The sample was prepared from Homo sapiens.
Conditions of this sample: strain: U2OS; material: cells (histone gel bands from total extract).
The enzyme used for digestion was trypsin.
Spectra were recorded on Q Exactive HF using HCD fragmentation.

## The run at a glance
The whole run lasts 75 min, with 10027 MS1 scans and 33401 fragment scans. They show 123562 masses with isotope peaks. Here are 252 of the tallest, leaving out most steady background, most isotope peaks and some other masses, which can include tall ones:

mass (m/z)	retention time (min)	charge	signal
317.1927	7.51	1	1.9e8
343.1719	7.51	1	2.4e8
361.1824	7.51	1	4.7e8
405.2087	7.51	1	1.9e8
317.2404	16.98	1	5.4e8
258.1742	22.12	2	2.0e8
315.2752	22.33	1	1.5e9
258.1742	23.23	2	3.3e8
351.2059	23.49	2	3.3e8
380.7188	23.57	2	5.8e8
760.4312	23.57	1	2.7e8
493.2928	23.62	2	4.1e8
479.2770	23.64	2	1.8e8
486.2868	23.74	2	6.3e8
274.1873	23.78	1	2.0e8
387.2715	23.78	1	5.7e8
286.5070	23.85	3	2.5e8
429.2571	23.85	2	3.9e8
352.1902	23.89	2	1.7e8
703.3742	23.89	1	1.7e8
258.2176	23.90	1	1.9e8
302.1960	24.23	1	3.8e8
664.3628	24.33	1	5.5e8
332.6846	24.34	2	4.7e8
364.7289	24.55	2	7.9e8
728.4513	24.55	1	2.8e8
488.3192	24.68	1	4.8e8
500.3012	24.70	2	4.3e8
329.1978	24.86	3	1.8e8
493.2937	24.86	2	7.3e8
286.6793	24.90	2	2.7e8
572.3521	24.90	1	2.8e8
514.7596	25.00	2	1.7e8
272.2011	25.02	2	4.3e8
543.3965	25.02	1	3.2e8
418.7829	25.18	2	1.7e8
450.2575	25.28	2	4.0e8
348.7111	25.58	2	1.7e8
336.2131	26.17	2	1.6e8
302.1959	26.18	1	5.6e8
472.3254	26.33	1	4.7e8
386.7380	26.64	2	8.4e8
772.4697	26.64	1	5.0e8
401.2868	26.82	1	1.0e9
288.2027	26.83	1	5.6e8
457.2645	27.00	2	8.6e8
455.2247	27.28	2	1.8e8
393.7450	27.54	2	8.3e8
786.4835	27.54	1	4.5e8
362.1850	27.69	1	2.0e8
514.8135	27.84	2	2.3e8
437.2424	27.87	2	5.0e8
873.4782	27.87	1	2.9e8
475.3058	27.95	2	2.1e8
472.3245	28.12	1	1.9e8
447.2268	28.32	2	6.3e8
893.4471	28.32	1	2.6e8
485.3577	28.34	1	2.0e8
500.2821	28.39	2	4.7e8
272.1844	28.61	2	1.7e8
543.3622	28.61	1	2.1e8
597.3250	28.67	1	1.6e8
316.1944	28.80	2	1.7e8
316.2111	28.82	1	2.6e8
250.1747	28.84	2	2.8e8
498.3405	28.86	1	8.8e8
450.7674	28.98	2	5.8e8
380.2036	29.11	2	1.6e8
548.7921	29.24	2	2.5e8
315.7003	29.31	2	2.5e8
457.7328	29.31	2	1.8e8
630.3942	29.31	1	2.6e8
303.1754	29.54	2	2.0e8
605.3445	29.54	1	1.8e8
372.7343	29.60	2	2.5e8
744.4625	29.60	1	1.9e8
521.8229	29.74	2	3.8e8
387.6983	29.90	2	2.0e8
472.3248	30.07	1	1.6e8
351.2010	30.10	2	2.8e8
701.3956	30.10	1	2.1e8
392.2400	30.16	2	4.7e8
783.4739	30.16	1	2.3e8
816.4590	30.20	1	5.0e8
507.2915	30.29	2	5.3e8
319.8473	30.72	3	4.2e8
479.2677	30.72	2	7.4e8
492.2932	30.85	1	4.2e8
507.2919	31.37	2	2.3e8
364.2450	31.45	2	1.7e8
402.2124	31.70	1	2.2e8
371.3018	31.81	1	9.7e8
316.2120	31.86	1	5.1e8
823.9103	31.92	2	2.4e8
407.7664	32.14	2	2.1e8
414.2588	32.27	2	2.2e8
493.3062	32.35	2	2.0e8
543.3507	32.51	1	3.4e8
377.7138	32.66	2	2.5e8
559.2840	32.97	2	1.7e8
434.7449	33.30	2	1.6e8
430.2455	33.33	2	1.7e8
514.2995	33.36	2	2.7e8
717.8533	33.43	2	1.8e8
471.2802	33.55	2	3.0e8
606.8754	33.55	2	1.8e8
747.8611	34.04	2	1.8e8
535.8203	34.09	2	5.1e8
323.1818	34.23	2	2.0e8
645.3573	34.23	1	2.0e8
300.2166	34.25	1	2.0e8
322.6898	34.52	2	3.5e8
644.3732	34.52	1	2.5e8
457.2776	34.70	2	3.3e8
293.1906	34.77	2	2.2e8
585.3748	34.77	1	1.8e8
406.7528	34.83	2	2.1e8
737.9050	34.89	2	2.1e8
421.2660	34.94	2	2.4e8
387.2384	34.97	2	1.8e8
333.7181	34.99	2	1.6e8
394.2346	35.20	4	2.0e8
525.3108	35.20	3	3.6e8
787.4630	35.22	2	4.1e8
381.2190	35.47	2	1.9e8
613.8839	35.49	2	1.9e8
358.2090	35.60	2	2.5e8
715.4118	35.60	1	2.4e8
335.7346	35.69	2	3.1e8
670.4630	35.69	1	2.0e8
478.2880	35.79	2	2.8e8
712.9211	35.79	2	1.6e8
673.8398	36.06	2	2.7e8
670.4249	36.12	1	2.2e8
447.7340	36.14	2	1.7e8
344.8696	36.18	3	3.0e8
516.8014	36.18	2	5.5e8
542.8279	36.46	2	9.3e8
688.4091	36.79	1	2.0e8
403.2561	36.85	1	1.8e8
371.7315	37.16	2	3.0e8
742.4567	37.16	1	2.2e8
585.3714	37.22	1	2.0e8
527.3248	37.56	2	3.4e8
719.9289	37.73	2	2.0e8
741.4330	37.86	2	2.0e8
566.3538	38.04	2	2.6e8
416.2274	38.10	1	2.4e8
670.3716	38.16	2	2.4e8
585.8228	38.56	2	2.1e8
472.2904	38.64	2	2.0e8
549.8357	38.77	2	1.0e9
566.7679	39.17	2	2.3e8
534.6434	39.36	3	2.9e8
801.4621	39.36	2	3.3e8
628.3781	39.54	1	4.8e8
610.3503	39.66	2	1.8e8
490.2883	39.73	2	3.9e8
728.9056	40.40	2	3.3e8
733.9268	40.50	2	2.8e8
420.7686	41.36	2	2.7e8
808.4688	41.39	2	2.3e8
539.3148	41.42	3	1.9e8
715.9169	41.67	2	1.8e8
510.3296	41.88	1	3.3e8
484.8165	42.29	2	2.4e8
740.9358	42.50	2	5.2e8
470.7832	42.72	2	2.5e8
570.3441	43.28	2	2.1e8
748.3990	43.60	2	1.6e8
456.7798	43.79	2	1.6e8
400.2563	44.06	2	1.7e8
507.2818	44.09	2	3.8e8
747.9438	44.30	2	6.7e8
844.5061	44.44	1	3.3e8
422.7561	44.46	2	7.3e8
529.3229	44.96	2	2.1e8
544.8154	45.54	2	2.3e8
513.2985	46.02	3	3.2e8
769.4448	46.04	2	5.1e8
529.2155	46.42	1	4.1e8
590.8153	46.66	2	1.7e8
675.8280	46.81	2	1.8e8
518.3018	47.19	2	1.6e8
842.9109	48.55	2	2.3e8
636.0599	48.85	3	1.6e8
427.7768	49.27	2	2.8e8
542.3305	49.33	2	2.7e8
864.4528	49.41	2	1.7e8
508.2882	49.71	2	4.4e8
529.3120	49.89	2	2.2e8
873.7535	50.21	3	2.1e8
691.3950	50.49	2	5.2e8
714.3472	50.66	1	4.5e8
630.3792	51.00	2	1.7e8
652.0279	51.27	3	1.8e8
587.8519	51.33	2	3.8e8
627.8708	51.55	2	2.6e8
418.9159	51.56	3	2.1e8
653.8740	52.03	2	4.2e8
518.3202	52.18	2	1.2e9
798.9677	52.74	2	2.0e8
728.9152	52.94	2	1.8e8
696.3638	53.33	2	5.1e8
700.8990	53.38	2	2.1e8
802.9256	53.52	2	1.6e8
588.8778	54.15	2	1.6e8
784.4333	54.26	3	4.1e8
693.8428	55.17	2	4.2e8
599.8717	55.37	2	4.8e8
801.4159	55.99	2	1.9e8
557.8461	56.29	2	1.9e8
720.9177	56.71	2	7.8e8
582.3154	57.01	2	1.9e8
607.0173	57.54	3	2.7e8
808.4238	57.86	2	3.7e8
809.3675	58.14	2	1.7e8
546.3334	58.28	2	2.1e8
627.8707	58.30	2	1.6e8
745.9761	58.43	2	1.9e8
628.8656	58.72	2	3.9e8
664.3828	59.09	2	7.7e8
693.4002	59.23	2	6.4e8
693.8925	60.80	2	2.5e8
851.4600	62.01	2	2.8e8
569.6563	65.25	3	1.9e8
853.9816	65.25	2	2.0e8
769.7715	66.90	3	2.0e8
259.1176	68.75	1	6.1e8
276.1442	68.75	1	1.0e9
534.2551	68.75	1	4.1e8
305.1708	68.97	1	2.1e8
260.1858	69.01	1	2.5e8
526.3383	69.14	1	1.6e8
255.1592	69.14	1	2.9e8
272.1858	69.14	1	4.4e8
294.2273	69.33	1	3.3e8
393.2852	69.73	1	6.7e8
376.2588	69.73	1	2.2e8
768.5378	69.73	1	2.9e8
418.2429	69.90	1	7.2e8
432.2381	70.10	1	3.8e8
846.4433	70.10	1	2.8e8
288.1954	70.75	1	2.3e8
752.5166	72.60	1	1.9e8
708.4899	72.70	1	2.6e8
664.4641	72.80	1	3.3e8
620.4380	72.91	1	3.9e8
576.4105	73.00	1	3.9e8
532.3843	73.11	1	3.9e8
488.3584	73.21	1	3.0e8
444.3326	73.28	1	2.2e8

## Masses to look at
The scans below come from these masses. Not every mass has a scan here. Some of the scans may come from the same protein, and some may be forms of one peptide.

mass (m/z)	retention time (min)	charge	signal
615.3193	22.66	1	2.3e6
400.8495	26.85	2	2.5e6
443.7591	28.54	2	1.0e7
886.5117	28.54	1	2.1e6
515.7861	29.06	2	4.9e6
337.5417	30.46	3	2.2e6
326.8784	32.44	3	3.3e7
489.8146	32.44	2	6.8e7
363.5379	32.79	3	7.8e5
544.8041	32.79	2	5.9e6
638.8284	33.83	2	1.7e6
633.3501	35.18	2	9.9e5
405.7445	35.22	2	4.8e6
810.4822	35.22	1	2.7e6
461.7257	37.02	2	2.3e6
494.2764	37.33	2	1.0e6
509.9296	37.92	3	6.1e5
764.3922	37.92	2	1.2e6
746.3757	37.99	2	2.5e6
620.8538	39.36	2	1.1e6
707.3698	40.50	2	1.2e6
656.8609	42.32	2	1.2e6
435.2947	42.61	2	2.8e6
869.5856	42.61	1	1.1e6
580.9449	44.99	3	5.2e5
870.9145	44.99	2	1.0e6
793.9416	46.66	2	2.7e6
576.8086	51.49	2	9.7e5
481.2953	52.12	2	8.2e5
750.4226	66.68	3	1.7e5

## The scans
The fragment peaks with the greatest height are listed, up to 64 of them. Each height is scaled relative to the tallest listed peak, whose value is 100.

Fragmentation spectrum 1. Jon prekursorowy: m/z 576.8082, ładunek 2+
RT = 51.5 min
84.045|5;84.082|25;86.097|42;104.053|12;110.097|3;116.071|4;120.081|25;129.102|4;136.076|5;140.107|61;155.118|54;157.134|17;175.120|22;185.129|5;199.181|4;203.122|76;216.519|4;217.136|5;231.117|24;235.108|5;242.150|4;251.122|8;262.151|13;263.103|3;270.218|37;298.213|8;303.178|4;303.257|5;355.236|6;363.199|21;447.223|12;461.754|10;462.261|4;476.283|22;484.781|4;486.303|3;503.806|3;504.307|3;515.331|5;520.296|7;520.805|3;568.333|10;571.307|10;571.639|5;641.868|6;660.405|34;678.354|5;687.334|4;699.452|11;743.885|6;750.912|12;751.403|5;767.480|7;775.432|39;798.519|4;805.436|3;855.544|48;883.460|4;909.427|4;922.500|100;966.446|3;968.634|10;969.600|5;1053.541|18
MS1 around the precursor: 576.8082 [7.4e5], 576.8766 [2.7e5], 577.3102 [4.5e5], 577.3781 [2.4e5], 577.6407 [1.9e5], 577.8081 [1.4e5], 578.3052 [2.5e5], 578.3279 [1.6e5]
Ions assigned:
ion	m/z
y7	922.50
a2	203.12
Imm-L/I	86.10
y6	775.43
internal-K[+56.0262]I-CO	270.22
y5	660.41
Imm-F	120.08
b2	231.12
y1	175.12
y4	476.28
y3	363.20
y8	1053.54
y2	262.15
internal-FDK[+56.0262]	447.22
Imm-M	104.05
y7 2+	461.75
internal-K[+56.0262]I	298.21
internal-FD-CO	235.11
internal-FD	263.10
Shortlist: {"VMFDK[+56.0262]ITSR": "90%"}
Source protein: Ribonucleoside-diphosphate reductase large subunit (RRM1, P23921)

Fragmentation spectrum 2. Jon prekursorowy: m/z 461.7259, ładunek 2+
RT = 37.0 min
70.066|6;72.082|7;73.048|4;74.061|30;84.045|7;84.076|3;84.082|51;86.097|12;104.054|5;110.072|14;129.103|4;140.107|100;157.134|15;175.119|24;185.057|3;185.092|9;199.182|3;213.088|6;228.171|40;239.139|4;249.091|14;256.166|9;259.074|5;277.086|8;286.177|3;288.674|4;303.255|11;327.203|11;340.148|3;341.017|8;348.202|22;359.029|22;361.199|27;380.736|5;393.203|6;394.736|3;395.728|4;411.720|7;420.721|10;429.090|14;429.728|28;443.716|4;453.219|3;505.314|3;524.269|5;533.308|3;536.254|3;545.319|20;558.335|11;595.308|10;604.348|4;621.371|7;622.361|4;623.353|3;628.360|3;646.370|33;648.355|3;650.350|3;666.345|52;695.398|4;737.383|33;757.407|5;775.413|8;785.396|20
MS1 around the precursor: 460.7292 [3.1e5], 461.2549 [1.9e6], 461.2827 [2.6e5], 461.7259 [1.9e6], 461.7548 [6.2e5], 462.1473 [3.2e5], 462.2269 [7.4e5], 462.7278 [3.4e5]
Ions assigned:
ion	m/z
y5	646.37
Imm-T	74.06
precursor-CH4SO 2+	429.73
y2	361.20
y1	175.12
y4	545.32
a2	249.09
Imm-L/I	86.10
y6	775.41
b2	277.09
Imm-E-H2O	84.05
b2-CH4SO	213.09
b2-H2O	259.07
y6-H2O	757.41
Imm-M	104.05
internal-TAI	286.18
y5-H2O	628.36
precursor-NH3 2+	453.22
Shortlist: {"M[+15.9949]ETAIWR": "99%"}
Source protein: Isoform 4 of Cilia- and flagella-associated protein 65 (CFAP65, Q6ZU64-5)

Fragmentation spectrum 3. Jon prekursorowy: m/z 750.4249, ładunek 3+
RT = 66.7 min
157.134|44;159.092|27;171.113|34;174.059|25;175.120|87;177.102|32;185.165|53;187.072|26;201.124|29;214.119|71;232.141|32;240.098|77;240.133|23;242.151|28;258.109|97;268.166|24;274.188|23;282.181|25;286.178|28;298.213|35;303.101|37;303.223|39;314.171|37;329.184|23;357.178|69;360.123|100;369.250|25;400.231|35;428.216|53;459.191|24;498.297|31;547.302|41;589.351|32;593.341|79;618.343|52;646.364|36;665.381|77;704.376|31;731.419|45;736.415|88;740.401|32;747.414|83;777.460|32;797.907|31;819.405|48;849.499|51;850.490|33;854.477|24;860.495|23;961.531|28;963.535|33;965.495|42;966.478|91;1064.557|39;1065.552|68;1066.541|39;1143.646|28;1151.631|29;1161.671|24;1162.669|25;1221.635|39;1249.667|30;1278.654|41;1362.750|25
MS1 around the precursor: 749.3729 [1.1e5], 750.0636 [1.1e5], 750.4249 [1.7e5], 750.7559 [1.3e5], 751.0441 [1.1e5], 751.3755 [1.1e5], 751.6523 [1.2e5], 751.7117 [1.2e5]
Ions assigned:
ion	m/z
y1	175.12
b2	214.12
y5	618.34
y6	731.42
y4	547.30
y3	400.23
y9	1143.65
y16 2+	961.53
Shortlist: {"VNLDALTQHLDK[+56.0262]ILAFPQR picked at isotope +1": "40%", "other": "60%"}
Source protein: sn-1-specific diacylglycerol lipase ABHD11 (ABHD11, Q8NFV4), if the peptide is right

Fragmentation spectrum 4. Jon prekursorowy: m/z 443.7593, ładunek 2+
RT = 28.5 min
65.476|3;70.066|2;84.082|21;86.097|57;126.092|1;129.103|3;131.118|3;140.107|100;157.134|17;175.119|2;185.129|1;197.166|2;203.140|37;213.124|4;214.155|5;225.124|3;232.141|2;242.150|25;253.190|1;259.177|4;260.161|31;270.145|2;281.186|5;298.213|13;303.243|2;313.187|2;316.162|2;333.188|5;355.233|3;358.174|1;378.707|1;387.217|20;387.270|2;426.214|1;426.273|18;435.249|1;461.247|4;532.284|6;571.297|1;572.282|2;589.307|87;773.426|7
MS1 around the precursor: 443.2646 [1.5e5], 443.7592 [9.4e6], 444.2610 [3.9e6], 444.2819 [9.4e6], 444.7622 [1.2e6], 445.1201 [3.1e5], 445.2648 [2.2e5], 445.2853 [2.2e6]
Ions assigned:
ion	m/z
y5	589.31
Imm-L/I	86.10
y7 2+	387.22
b4	426.27
internal-LA-CO	157.13
b3	298.21
y7	773.43
y3	333.19
y4	461.25
y1	175.12
y5-NH3	572.28
y2	232.14
internal-LAQ	313.19
y3-NH3	316.16
internal-LA	185.13
internal-QQT	358.17
y7-NH3 2+	378.71
y5-H2O	571.30
precursor-NH3 2+	435.25
Shortlist: {"ILAQQTGR": "99%"}
Source protein: sn-1-specific diacylglycerol lipase ABHD11 (ABHD11, Q8NFV4)

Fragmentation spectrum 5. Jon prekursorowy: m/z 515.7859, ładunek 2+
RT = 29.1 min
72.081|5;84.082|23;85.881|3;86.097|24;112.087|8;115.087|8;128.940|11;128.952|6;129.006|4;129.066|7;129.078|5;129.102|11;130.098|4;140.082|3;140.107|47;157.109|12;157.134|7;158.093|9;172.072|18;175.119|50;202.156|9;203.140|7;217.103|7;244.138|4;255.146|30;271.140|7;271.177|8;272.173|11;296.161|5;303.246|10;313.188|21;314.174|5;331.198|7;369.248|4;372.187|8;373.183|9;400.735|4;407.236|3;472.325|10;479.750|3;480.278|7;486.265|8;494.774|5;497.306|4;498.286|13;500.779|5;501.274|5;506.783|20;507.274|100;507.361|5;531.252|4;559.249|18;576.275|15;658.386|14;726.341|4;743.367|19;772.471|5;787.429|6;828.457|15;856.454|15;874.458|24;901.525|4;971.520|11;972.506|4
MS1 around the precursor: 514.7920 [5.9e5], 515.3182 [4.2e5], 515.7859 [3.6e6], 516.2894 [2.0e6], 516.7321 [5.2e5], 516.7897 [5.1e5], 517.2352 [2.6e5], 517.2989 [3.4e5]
Ions assigned:
ion	m/z
precursor-NH3 2+	507.27
y1	175.12
y7	874.46
Imm-L/I	86.10
precursor-H2O 2+	506.78
b6	743.37
b5	559.25
a7	828.46
b7	856.45
y5	658.39
y1-H2O	157.11
y3	472.33
b3	373.18
y1-NH3	158.09
y2-NH3	271.18
Imm-R-NH3	112.09
b6 2+	372.19
y6	787.43
b6-NH3	726.34
a5	531.25
b2	244.14
Shortlist: {"RSEGEK[+56.0262]IR": "90%"}
Source protein: Gamma-aminobutyric acid receptor-associated protein (GABARAP, O95166)

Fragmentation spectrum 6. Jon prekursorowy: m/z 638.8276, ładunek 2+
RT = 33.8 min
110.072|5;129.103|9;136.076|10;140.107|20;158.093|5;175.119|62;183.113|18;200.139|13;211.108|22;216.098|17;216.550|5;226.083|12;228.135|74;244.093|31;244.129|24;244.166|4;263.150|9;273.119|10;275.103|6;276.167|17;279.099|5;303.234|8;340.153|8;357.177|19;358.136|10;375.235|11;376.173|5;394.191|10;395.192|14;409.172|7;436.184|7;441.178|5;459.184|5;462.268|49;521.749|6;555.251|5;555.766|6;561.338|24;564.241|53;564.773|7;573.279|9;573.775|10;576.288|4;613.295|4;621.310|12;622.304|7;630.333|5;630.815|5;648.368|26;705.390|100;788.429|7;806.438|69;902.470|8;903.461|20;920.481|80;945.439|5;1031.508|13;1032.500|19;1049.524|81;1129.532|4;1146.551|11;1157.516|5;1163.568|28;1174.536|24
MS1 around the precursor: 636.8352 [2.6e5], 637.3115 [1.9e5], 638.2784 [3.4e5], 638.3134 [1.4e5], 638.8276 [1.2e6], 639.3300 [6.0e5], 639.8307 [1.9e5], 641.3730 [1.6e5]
Ions assigned:
ion	m/z
y7	705.39
y10	1049.52
y9	920.48
b2	228.14
y8	806.44
y1	175.12
y4	462.27
internal-NE	244.09
y11	1163.57
y6	648.37
y5	561.34
internal-GSV	244.13
b2-NH3	211.11
y9-NH3	903.46
b3	357.18
y10-NH3	1032.50
y2	276.17
internal-NT	216.10
a2	200.14
y10-H2O	1031.51
internal-NE-H2O	226.08
y11-NH3	1146.55
y3	375.24
internal-NTG	273.12
internal-NEN	358.14
y11-NH3 2+	573.78
y11-H2O 2+	573.28
b3-NH3	340.15
y9-H2O	902.47
y8-H2O	788.43
internal-NENT	459.18
y1-NH3	158.09
Shortlist: {"INENTGSVSVTR": "99%"}
Source protein: Cadherin-13 (CDH13, P55290)

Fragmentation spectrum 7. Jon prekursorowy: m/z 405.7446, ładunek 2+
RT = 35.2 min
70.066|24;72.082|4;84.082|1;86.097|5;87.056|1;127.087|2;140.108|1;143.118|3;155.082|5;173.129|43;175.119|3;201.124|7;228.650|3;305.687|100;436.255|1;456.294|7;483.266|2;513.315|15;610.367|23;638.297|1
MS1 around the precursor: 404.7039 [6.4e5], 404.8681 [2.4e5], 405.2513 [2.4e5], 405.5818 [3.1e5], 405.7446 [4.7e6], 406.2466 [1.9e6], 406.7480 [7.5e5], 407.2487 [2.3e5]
Ions assigned:
ion	m/z
y5 2+	305.69
a2	173.13
Imm-P	70.07
y5	610.37
y4	513.32
y3	456.29
b2	201.12
Imm-L/I	86.10
internal-PG	155.08
y1	175.12
internal-PG-CO	127.09
internal-PGPK[+56.0262]	436.26
Shortlist: {"SLPGPK[+56.0262]R": "90%"}
Source protein: ATP-dependent RNA helicase DHX15 (DHX15, O43143)

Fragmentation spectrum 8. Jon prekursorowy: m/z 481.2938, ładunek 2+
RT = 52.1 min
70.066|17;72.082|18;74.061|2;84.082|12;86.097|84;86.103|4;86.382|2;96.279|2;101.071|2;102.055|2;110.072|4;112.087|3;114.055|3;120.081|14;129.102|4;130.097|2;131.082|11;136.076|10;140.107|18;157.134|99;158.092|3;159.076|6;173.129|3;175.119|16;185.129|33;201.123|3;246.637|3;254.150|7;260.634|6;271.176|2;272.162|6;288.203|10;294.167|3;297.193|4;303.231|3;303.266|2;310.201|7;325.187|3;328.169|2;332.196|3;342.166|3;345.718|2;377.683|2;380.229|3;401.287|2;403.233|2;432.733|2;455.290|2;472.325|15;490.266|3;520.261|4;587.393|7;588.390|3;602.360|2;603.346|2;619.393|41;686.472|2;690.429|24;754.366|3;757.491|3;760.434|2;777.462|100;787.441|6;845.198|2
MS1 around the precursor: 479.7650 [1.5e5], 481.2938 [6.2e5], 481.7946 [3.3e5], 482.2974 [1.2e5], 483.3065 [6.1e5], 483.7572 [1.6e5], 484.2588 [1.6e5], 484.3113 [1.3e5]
Ions assigned:
ion	m/z
y6	777.46
a2	157.13
Imm-L/I	86.10
y4	619.39
b2	185.13
y5	690.43
y1	175.12
y3	472.33
Imm-F	120.08
internal-SA-CO	131.08
y2	288.20
b3-H2O	254.15
y4 2+	310.20
b3	272.16
internal-SA	159.08
b5	490.27
internal-FK[+56.0262]	332.20
b4-H2O	325.19
internal-LS	201.12
internal-LS-CO	173.13
y1-NH3	158.09
y6-H2O 2+	380.23
Imm-R-NH3	112.09
internal-AFK[+56.0262]	403.23
y2-NH3	271.18
y6-NH3	760.43
y5 2+	345.72
Shortlist: {"ALSAFK[+56.0262]LR": "90%"}
Source protein: DNA polymerase epsilon subunit 2 (POLE2, P56282)

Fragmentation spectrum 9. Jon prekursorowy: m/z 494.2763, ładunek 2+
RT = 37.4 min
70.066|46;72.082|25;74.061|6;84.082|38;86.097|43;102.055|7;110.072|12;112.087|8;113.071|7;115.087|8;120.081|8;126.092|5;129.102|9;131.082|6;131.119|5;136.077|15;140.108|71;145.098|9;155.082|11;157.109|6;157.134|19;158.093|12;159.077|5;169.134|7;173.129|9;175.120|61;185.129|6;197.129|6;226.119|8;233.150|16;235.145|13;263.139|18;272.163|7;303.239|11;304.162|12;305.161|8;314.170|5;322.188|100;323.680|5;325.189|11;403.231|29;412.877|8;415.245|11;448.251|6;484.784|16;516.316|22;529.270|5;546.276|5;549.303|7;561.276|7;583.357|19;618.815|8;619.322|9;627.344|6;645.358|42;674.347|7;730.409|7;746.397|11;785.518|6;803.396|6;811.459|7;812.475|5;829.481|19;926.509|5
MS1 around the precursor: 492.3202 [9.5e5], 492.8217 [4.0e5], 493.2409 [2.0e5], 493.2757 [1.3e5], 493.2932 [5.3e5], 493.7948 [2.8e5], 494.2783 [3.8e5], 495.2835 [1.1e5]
Ions assigned:
ion	m/z
y1	175.12
Imm-L/I	86.10
y5	645.36
y3	403.23
Imm-V	72.08
y4	516.32
y6	829.48
y1-NH3	158.09
y2	304.16
b3-H2O	325.19
y6 2+	415.25
Imm-R-NH3	112.09
Imm-E	102.06
y1-H2O	157.11
a2	131.08
y5-H2O	627.34
b2	159.08
Shortlist: {"ASK[+56.0262]ELVER": "90%"}
Source protein: Eukaryotic translation initiation factor 3 subunit B (EIF3B, P55884)

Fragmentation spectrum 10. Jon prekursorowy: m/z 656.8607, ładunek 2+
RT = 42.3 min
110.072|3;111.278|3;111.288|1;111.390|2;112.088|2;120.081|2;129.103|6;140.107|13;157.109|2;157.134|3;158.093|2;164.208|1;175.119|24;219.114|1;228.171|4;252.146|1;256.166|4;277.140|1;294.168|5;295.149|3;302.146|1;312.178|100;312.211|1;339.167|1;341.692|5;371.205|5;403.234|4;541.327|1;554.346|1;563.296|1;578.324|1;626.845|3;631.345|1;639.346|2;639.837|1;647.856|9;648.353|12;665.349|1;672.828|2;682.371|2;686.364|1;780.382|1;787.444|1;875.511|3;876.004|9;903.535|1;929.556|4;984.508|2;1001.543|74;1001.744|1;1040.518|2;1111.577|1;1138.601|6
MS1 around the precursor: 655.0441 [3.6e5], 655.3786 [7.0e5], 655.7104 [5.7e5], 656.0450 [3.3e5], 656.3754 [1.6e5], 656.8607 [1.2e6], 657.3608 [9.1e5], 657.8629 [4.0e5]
Ions assigned:
ion	m/z
y2	312.18
b8	1001.54
y1	175.12
precursor-NH3 2+	648.35
precursor-H2O 2+	647.86
b9	1138.60
y2-H2O	294.17
y5 2+	341.69
internal-DRV	371.21
b3	403.23
a2	228.17
b2	256.17
a1	157.13
Imm-H	110.07
y2-NH3	295.15
y1-H2O	157.11
y5	682.37
Imm-R-NH3	112.09
b8-NH3	984.51
Imm-F	120.08
y1-NH3	158.09
b5	631.35
b6	787.44
y6-NH3	780.38
internal-AF	219.11
y5-NH3	665.35
Shortlist: {"K[+56.0262]AFLDRVDHR": "70%", "[+56.0262]-KAFLDRVDHR": "15%", "other": "15%"}
Source protein: Craniofacial development protein 1 (CFDP1, Q9UEE9)

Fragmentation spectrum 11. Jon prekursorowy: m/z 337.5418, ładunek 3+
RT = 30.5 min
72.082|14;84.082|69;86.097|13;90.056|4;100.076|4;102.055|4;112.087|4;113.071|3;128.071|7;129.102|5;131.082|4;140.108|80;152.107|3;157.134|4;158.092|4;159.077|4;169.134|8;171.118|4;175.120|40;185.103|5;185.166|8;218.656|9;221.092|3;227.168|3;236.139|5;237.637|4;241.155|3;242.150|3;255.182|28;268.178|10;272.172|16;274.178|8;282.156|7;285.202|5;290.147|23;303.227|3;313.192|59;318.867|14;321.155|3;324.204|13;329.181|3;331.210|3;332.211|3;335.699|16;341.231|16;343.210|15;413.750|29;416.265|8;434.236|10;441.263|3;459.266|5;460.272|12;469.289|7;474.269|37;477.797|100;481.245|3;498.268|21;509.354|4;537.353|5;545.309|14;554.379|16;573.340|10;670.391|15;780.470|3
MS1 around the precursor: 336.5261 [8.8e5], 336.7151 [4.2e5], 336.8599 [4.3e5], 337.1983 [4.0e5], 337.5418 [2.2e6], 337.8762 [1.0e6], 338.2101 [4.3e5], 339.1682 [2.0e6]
Ions assigned:
ion	m/z
y1	175.12
y3	474.27
y6 2+	413.75
y2	290.15
b2	341.23
y5 2+	335.70
y5	670.39
Imm-V	72.08
b2-NH3	324.20
y4	573.34
b4	537.35
Imm-R-NH3	112.09
a4	509.35
b2 2+	171.12
a1	157.13
y3 2+	237.64
y1-NH3	158.09
Shortlist: {"K[+56.0262]RPVK[+56.0262]DR": "70%", "[+56.0262]-KRPVK[+56.0262]DR": "20%"}
Source protein: Phosphorylated adapter RNA export protein (PHAX, Q9H814)

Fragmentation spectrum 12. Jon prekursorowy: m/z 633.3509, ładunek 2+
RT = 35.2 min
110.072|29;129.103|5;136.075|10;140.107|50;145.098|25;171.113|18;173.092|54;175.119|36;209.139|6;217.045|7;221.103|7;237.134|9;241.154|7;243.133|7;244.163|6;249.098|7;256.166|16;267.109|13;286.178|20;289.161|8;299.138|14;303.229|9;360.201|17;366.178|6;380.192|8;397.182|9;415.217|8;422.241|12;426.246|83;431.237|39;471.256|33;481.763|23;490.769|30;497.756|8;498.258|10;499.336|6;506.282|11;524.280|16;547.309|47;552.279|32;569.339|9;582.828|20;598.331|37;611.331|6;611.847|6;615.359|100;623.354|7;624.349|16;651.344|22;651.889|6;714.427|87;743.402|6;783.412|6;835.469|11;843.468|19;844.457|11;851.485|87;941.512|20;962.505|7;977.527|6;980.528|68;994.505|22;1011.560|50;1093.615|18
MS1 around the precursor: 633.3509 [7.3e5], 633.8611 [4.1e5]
Ions assigned:
ion	m/z
y5	615.36
y6	714.43
y7	851.49
y7 2+	426.25
y8	980.53
b2	173.09
y9 2+	547.31
y4	431.24
y5-NH3	598.33
y1	175.12
b5	552.28
y8 2+	490.77
Imm-H	110.07
a2	145.10
y8-H2O 2+	481.76
b6	651.34
y10 2+	582.83
b3	286.18
y9	1093.62
y3	360.20
internal-K[+56.0262]A	256.17
precursor-H2O 2+	624.35
a5	524.28
internal-EH	267.11
b7	835.47
internal-HV	237.13
y2	289.16
b4	415.22
internal-IEH	380.19
a6	623.35
internal-EH-H2O	249.10
internal-IE	243.13
internal-EHV	366.18
internal-HV-CO	209.14
Shortlist: {"TAIEHVK[+56.0262]AANR": "90%"}
Source protein: Nucleotidyltransferase MB21D2 (MB21D2, Q8IYB1)

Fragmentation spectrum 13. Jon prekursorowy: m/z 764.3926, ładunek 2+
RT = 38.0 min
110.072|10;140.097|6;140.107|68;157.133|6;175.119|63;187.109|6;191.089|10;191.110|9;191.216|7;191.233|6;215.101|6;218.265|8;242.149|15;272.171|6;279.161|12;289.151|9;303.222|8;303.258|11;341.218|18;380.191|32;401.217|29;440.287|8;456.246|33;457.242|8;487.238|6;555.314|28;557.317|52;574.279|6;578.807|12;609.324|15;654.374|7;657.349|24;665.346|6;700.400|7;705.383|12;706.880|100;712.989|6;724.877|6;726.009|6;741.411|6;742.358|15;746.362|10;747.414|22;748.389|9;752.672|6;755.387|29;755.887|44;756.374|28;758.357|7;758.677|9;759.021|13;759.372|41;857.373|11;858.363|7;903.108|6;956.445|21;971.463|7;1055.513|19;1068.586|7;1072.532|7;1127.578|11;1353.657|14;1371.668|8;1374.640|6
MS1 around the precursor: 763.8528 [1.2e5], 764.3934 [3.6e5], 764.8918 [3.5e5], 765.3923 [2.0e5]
Ions assigned:
ion	m/z
y12 2+	706.88
y1	175.12
y4	557.32
precursor-NH3 2+	755.89
y6	759.37
b4	456.25
y6 2+	380.19
y3	401.22
precursor-H2O 2+	755.39
b5	555.31
y11 2+	657.35
y8-NH3	956.45
y9-NH3	1055.51
internal-VGK[+56.0262]	341.22
internal-GK[+56.0262]	242.15
y6-NH3	742.36
b12	1353.66
b10	1127.58
y7-NH3	857.37
internal-VGK[+56.0262]V	440.29
y9	1072.53
b6	654.37
b9	971.46
b2	215.10
y8 2+	487.24
a2	187.11
Shortlist: {"DVGK[+56.0262]VVDSDRPER": "90%"}
Source protein: Cadherin-13 (CDH13, P55290)

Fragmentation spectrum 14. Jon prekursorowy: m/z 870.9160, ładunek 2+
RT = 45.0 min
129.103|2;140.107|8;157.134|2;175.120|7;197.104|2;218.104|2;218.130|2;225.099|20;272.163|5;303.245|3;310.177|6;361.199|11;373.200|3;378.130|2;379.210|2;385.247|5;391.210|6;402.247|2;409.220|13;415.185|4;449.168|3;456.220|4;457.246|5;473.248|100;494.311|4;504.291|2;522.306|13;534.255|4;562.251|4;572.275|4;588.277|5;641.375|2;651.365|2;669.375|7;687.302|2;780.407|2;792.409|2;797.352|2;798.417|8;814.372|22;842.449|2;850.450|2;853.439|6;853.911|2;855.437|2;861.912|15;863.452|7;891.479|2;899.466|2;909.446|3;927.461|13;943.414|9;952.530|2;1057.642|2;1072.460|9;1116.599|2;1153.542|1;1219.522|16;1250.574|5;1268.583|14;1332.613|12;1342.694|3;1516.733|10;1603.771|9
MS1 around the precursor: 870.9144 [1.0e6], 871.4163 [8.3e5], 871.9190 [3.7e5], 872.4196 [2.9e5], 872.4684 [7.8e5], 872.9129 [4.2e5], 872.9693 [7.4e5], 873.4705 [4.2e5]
Ions assigned:
ion	m/z
y4	473.25
y7	814.37
b2	225.10
y10	1219.52
precursor-H2O 2+	861.91
b10	1268.58
b4	522.31
b3	409.22
b7	927.46
y11	1332.61
y12	1516.73
y9	1072.46
y13	1603.77
y8	943.41
b6	798.42
y1	175.12
b5	669.38
b3-H2O	391.21
internal-SK[+56.0262]	272.16
internal-SK[+56.0262]L	385.25
y5	588.28
b10-H2O	1250.57
y4-NH3	456.22
a4	494.31
b7-H2O	909.45
a2	197.10
b6-H2O	780.41
a5	641.38
a7	899.47
y7-NH3	797.35
b4-H2O	504.29
b5-H2O	651.37
Shortlist: {"HSK[+56.0262]LFEEPEDPSNR": "90%"}
Source protein: Serine/threonine-protein phosphatase 2A 55 kDa regulatory subunit B alpha isoform (PPP2R2A, P63151) (or a close relative)

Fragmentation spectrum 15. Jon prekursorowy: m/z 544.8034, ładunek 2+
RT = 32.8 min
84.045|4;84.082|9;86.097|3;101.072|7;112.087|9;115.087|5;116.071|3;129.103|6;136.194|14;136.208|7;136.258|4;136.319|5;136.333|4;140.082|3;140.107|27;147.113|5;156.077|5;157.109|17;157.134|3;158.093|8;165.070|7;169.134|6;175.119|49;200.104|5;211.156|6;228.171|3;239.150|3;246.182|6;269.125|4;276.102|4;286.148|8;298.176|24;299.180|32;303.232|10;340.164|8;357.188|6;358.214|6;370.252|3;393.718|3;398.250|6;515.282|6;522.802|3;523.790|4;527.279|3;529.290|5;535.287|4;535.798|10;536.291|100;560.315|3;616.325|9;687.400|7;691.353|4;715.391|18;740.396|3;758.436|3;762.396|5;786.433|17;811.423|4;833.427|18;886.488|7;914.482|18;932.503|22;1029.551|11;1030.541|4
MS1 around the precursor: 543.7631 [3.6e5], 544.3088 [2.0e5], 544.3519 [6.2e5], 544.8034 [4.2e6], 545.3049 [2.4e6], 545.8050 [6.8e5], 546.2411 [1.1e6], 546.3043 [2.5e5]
Ions assigned:
ion	m/z
precursor-NH3 2+	536.29
y1	175.12
y9	932.50
b7	715.39
y8	833.43
b9	914.48
b8	786.43
y1-H2O	157.11
precursor-H2O 2+	535.80
Imm-R-NH3	112.09
b6	616.33
y1-NH3	158.09
y2-NH3	286.15
a9	886.49
a7	687.40
Imm-Q	101.07
b4	398.25
y3-NH3	357.19
y7	762.40
internal-AQ	200.10
b5	529.29
Imm-Q-NH3	84.05
y6	691.35
b2-NH3	239.15
a8	758.44
y5	560.32
b8 2+	393.72
Shortlist: {"RVAAMSVAQR": "99%"}
Source protein: ATP-dependent RNA helicase DHX15 (DHX15, O43143)

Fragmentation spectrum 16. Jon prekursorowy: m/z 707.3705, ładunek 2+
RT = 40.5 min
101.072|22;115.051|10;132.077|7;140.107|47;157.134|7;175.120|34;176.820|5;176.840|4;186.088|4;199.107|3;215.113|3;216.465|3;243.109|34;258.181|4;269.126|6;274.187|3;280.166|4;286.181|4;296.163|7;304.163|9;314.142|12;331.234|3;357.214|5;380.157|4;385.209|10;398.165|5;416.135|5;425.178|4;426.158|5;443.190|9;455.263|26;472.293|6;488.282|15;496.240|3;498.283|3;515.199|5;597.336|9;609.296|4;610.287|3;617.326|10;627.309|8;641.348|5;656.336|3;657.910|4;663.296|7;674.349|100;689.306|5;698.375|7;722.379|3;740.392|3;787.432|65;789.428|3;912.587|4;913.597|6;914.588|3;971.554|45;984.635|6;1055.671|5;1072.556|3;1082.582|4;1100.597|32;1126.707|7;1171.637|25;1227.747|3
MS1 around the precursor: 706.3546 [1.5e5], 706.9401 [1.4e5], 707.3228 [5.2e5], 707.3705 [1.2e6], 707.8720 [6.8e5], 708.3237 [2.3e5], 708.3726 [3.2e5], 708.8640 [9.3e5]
Ions assigned:
ion	m/z
y5	674.35
y6	787.43
y7	971.55
b3	243.11
y1	175.12
y8	1100.60
y9	1171.64
Imm-Q	101.07
y3	488.28
internal-AEK[+56.0262]	385.21
b2	115.05
y4	617.33
b5	443.19
y2	304.16
b6	627.31
b5-NH3	426.16
y10-H2O 2+	641.35
y8-H2O	1082.58
b6-H2O	609.30
internal-GQ	186.09
b5-H2O	425.18
b6-NH3	610.29
b7	740.39
a3	215.11
y5-H2O	656.34
b7-H2O	722.38
Shortlist: {"GGQAEK[+56.0262]LGEK[+56.0262]ER": "90%"}
Source protein: Phenylalanine--tRNA ligase alpha subunit (FARSA, Q9Y285)

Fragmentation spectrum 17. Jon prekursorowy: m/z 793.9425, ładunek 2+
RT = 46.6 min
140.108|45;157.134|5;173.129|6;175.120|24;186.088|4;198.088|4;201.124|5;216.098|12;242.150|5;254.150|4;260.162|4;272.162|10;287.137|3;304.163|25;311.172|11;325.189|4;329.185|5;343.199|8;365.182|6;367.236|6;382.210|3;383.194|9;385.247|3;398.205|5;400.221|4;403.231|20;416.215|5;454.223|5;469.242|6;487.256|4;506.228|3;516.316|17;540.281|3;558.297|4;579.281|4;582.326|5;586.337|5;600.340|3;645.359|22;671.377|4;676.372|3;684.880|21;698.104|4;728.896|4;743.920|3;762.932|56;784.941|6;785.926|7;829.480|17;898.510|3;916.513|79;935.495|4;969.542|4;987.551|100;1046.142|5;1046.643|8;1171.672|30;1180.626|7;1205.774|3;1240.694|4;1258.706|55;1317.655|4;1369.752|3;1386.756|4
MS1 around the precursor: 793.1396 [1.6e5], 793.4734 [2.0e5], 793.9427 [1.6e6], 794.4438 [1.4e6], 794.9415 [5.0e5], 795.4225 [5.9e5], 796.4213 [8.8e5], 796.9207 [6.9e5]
Against scan 9, this peptide measures about 599.33 Da heavier. The peaks in common include that scan's y1, y2, y3, y4, y5 and y6.
Ions assigned:
ion	m/z
y8	987.55
y7	916.51
y10	1258.71
y9	1171.67
y2	304.16
y1	175.12
y5	645.36
y11-H2O 2+	684.88
y3	403.23
y6	829.48
y4	516.32
internal-SQ	216.10
b3-H2O	311.17
internal-SK[+56.0262]	272.16
internal-SK[+56.0262]A	343.20
a2	173.13
precursor-H2O 2+	784.94
b4	416.22
b2	201.12
b5-H2O	582.33
y9 2+	586.34
b4-H2O	398.21
b3	329.19
y10-H2O	1240.69
y8-H2O	969.54
internal-SK[+56.0262]-H2O	254.15
internal-QSK[+56.0262]	400.22
internal-SQSK[+56.0262]	487.26
y11	1386.76
internal-SQ-H2O	198.09
y12-NH3 2+	728.90
b6	671.38
internal-SK[+56.0262]A-H2O	325.19
y7-H2O	898.51
b5	600.34
y2-NH3	287.14
internal-QSK[+56.0262]-H2O	382.21
Shortlist: {"LSQSK[+56.0262]ASK[+56.0262]ELVER": "90%"}
Source protein: Eukaryotic translation initiation factor 3 subunit B (EIF3B, P55884)

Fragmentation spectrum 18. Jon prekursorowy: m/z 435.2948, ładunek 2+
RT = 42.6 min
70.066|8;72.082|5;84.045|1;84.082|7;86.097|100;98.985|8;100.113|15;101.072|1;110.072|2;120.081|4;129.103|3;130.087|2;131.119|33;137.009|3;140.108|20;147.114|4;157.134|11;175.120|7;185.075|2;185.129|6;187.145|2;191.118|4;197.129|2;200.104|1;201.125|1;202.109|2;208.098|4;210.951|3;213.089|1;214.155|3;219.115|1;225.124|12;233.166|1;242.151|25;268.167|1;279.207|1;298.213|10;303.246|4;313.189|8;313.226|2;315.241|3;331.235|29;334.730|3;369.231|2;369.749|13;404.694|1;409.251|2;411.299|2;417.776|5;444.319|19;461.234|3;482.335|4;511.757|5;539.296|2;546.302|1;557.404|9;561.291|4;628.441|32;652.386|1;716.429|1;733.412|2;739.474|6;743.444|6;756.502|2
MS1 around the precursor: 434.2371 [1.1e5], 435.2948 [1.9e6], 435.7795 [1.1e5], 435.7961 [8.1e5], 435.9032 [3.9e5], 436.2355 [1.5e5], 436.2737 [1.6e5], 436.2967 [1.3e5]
Ions assigned:
ion	m/z
Imm-L/I	86.10
y5	628.44
y2	331.24
b2	242.15
y3	444.32
b2-NH3	225.12
internal-AI-CO	157.13
internal-IK[+56.0262]	298.21
y4	557.40
b3	313.19
Imm-K-NH3	84.08
y6-NH3	739.47
internal-AI	185.13
internal-AIIK[+56.0262]	482.34
y1	147.11
y1-H2O	129.10
a2	214.16
y2-H2O	313.23
y6	756.50
internal-IIK[+56.0262]	411.30
y1-NH3	130.09
Imm-Q	101.07
y4 2+	279.21
Imm-Q-NH3	84.05
internal-QA	200.10
Shortlist: {"LQAIIK[+56.0262]K": "90%"}
Source protein: Reticulocalbin-2 (RCN2, Q14257)

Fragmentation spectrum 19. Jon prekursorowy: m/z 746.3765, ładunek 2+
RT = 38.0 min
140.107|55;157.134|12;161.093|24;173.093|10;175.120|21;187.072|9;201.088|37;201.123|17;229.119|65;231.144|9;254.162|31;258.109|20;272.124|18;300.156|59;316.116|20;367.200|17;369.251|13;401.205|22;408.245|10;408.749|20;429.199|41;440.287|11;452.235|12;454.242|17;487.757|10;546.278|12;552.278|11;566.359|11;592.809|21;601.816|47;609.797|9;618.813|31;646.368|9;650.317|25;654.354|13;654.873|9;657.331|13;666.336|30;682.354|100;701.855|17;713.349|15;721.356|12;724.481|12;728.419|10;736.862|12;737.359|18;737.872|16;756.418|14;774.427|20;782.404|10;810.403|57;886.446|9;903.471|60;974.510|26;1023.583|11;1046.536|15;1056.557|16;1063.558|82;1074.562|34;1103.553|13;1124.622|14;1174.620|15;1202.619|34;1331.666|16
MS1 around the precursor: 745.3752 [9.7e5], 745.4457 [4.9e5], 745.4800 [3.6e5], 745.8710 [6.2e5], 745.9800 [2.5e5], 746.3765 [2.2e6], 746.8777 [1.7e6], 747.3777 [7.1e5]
Ions assigned:
ion	m/z
b6	682.35
y10	1063.56
b2	229.12
b3	300.16
y8	810.40
b11 2+	601.82
b4	429.20
internal-AE	201.09
b11	1202.62
b10	1074.56
internal-PR	254.16
b12 2+	666.34
internal-PPPTQE	650.32
y2	161.09
a4	401.21
b11-H2O 2+	592.81
internal-QE	258.11
internal-DAE	316.12
y3-H2O	272.12
internal-AEPR	454.24
a2	201.12
b13 2+	701.86
b10-H2O	1056.56
b12	1331.67
y10-NH3	1046.54
a11	1174.62
y7	713.35
b12-H2O 2+	657.33
internal-AE-CO	173.09
internal-PRPPPT	646.37
internal-DA	187.07
Shortlist: {"LDAEPRPPPTQEAA": "99%"}
Source protein: Phenylalanine--tRNA ligase alpha subunit (FARSA, Q9Y285)

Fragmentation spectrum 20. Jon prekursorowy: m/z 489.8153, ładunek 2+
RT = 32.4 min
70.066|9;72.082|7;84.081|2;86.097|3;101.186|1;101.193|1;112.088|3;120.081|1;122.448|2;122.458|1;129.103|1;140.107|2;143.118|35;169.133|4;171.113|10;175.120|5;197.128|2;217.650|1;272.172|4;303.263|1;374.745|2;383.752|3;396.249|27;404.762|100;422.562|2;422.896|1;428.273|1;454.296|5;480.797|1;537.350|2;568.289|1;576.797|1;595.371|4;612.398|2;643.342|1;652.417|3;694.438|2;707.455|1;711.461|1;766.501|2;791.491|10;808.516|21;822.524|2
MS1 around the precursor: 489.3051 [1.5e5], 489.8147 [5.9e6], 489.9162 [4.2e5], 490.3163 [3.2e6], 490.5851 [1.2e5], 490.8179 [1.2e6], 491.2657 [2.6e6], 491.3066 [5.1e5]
Ions assigned:
ion	m/z
y6 2+	404.76
a2	143.12
y6-NH3 2+	396.25
y6	808.52
y6-NH3	791.49
b2	171.11
Imm-P	70.07
Imm-V	72.08
y1	175.12
y7 2+	454.30
y2	272.17
y4-NH3	595.37
internal-VP-CO	169.13
Imm-R-NH3	112.09
y5-NH3	694.44
internal-VP	197.13
y4	612.40
internal-PVK[+56.0262]R	537.35
y5	711.46
b6	707.46
y3	428.27
Shortlist: {"AVPVK[+56.0262]RPR": "90%"}
Source protein: RNA-binding protein Raly (RALY, Q9UKM9)

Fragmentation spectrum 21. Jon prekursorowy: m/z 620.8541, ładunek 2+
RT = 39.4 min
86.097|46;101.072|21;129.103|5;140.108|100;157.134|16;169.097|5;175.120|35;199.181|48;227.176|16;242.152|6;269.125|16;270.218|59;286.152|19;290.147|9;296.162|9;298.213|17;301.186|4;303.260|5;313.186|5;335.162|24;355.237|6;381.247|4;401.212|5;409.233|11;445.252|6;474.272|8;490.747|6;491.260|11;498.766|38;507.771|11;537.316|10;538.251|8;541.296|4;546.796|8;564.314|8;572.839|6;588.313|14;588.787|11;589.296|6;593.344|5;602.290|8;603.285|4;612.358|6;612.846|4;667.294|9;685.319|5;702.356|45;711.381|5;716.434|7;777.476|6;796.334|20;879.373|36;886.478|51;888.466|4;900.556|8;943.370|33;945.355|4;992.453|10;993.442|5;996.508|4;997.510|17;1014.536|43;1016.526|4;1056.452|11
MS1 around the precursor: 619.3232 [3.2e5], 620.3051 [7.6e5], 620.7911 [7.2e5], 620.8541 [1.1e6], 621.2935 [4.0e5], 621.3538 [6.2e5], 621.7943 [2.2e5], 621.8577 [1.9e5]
Ions assigned:
ion	m/z
y6	886.48
a2	199.18
Imm-L/I	86.10
y5	702.36
y7	1014.54
y7-H2O 2+	498.77
y1	175.12
Imm-Q	101.07
y7-NH3	997.51
b2	227.18
y4	588.31
y7 2+	507.77
y2	290.15
y8 2+	564.31
y3	474.27
internal-LQ	242.15
b3	355.24
internal-QK[+56.0262]	313.19
Shortlist: {"LLQK[+56.0262]NNK[+56.0262]DR": "90%"}
Source protein: Eukaryotic translation initiation factor 3 subunit B (EIF3B, P55884)

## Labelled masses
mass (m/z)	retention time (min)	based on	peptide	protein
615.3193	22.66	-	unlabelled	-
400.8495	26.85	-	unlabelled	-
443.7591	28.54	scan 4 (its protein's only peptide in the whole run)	ILAQQTGR	ABHD11 (rests on one peptide)
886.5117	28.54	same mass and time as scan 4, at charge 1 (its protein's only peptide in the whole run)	ILAQQTGR	ABHD11 (rests on one peptide)
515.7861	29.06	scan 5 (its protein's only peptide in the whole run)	RSEGEK[+56.0262]IR	GABARAP (rests on one peptide)
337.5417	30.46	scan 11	K[+56.0262]RPVK[+56.0262]DR (site uncertain)	PHAX
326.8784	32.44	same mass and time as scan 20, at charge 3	AVPVK[+56.0262]RPR	RALY
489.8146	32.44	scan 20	AVPVK[+56.0262]RPR	RALY
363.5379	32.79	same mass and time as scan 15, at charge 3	RVAAMSVAQR	DHX15
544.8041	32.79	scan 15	RVAAMSVAQR	DHX15
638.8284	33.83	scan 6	INENTGSVSVTR	CDH13
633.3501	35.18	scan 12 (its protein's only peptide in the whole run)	TAIEHVK[+56.0262]AANR	MB21D2 (rests on one peptide)
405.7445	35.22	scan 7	SLPGPK[+56.0262]R	DHX15
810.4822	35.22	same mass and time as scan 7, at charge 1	SLPGPK[+56.0262]R	DHX15
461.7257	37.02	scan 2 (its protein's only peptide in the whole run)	M[+15.9949]ETAIWR	CFAP65 (rests on one peptide)
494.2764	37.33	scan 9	ASK[+56.0262]ELVER	EIF3B
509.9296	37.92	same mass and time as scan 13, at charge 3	DVGK[+56.0262]VVDSDRPER	CDH13
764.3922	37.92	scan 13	DVGK[+56.0262]VVDSDRPER	CDH13
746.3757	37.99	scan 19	LDAEPRPPPTQEAA	FARSA
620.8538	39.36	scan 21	LLQK[+56.0262]NNK[+56.0262]DR	EIF3B
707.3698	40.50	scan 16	GGQAEK[+56.0262]LGEK[+56.0262]ER	FARSA
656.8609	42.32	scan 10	K[+56.0262]AFLDRVDHR (site uncertain)	CFDP1
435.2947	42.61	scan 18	LQAIIK[+56.0262]K	RCN2
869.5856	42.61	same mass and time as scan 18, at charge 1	LQAIIK[+56.0262]K	RCN2
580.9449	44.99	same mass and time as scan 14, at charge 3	HSK[+56.0262]LFEEPEDPSNR	PPP2R2A (or a close relative)
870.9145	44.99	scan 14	HSK[+56.0262]LFEEPEDPSNR	PPP2R2A (or a close relative)
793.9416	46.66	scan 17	LSQSK[+56.0262]ASK[+56.0262]ELVER	EIF3B
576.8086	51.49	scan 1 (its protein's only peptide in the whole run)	VMFDK[+56.0262]ITSR	RRM1 (rests on one peptide)
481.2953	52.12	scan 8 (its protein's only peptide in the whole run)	ALSAFK[+56.0262]LR	POLE2 (rests on one peptide)
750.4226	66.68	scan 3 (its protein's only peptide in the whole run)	VNLDALTQHLDK[+56.0262]ILAFPQR picked at isotope +1 (only a guess)	ABHD11, if the peptide is right (rests on one peptide)

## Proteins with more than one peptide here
- Scans 6 and 13: 2 peptides of Cadherin-13 (CDH13, P55290). These scans cover residues 158-170 and 190-201 of its 713 residues.
- Scans 7 and 15: 2 peptides of ATP-dependent RNA helicase DHX15 (DHX15, O43143). These scans cover residues 180-186 and 195-204 of its 795 residues.
- Scans 9, 17 and 21: 3 peptides of Eukaryotic translation initiation factor 3 subunit B (EIF3B, P55884). These scans cover residues 690-698 and 737-749 of its 814 residues.
- Scans 16 and 19: 2 peptides of Phenylalanine--tRNA ligase alpha subunit (FARSA, Q9Y285). These scans cover residues 145-156 and 495-508 of its 508 residues.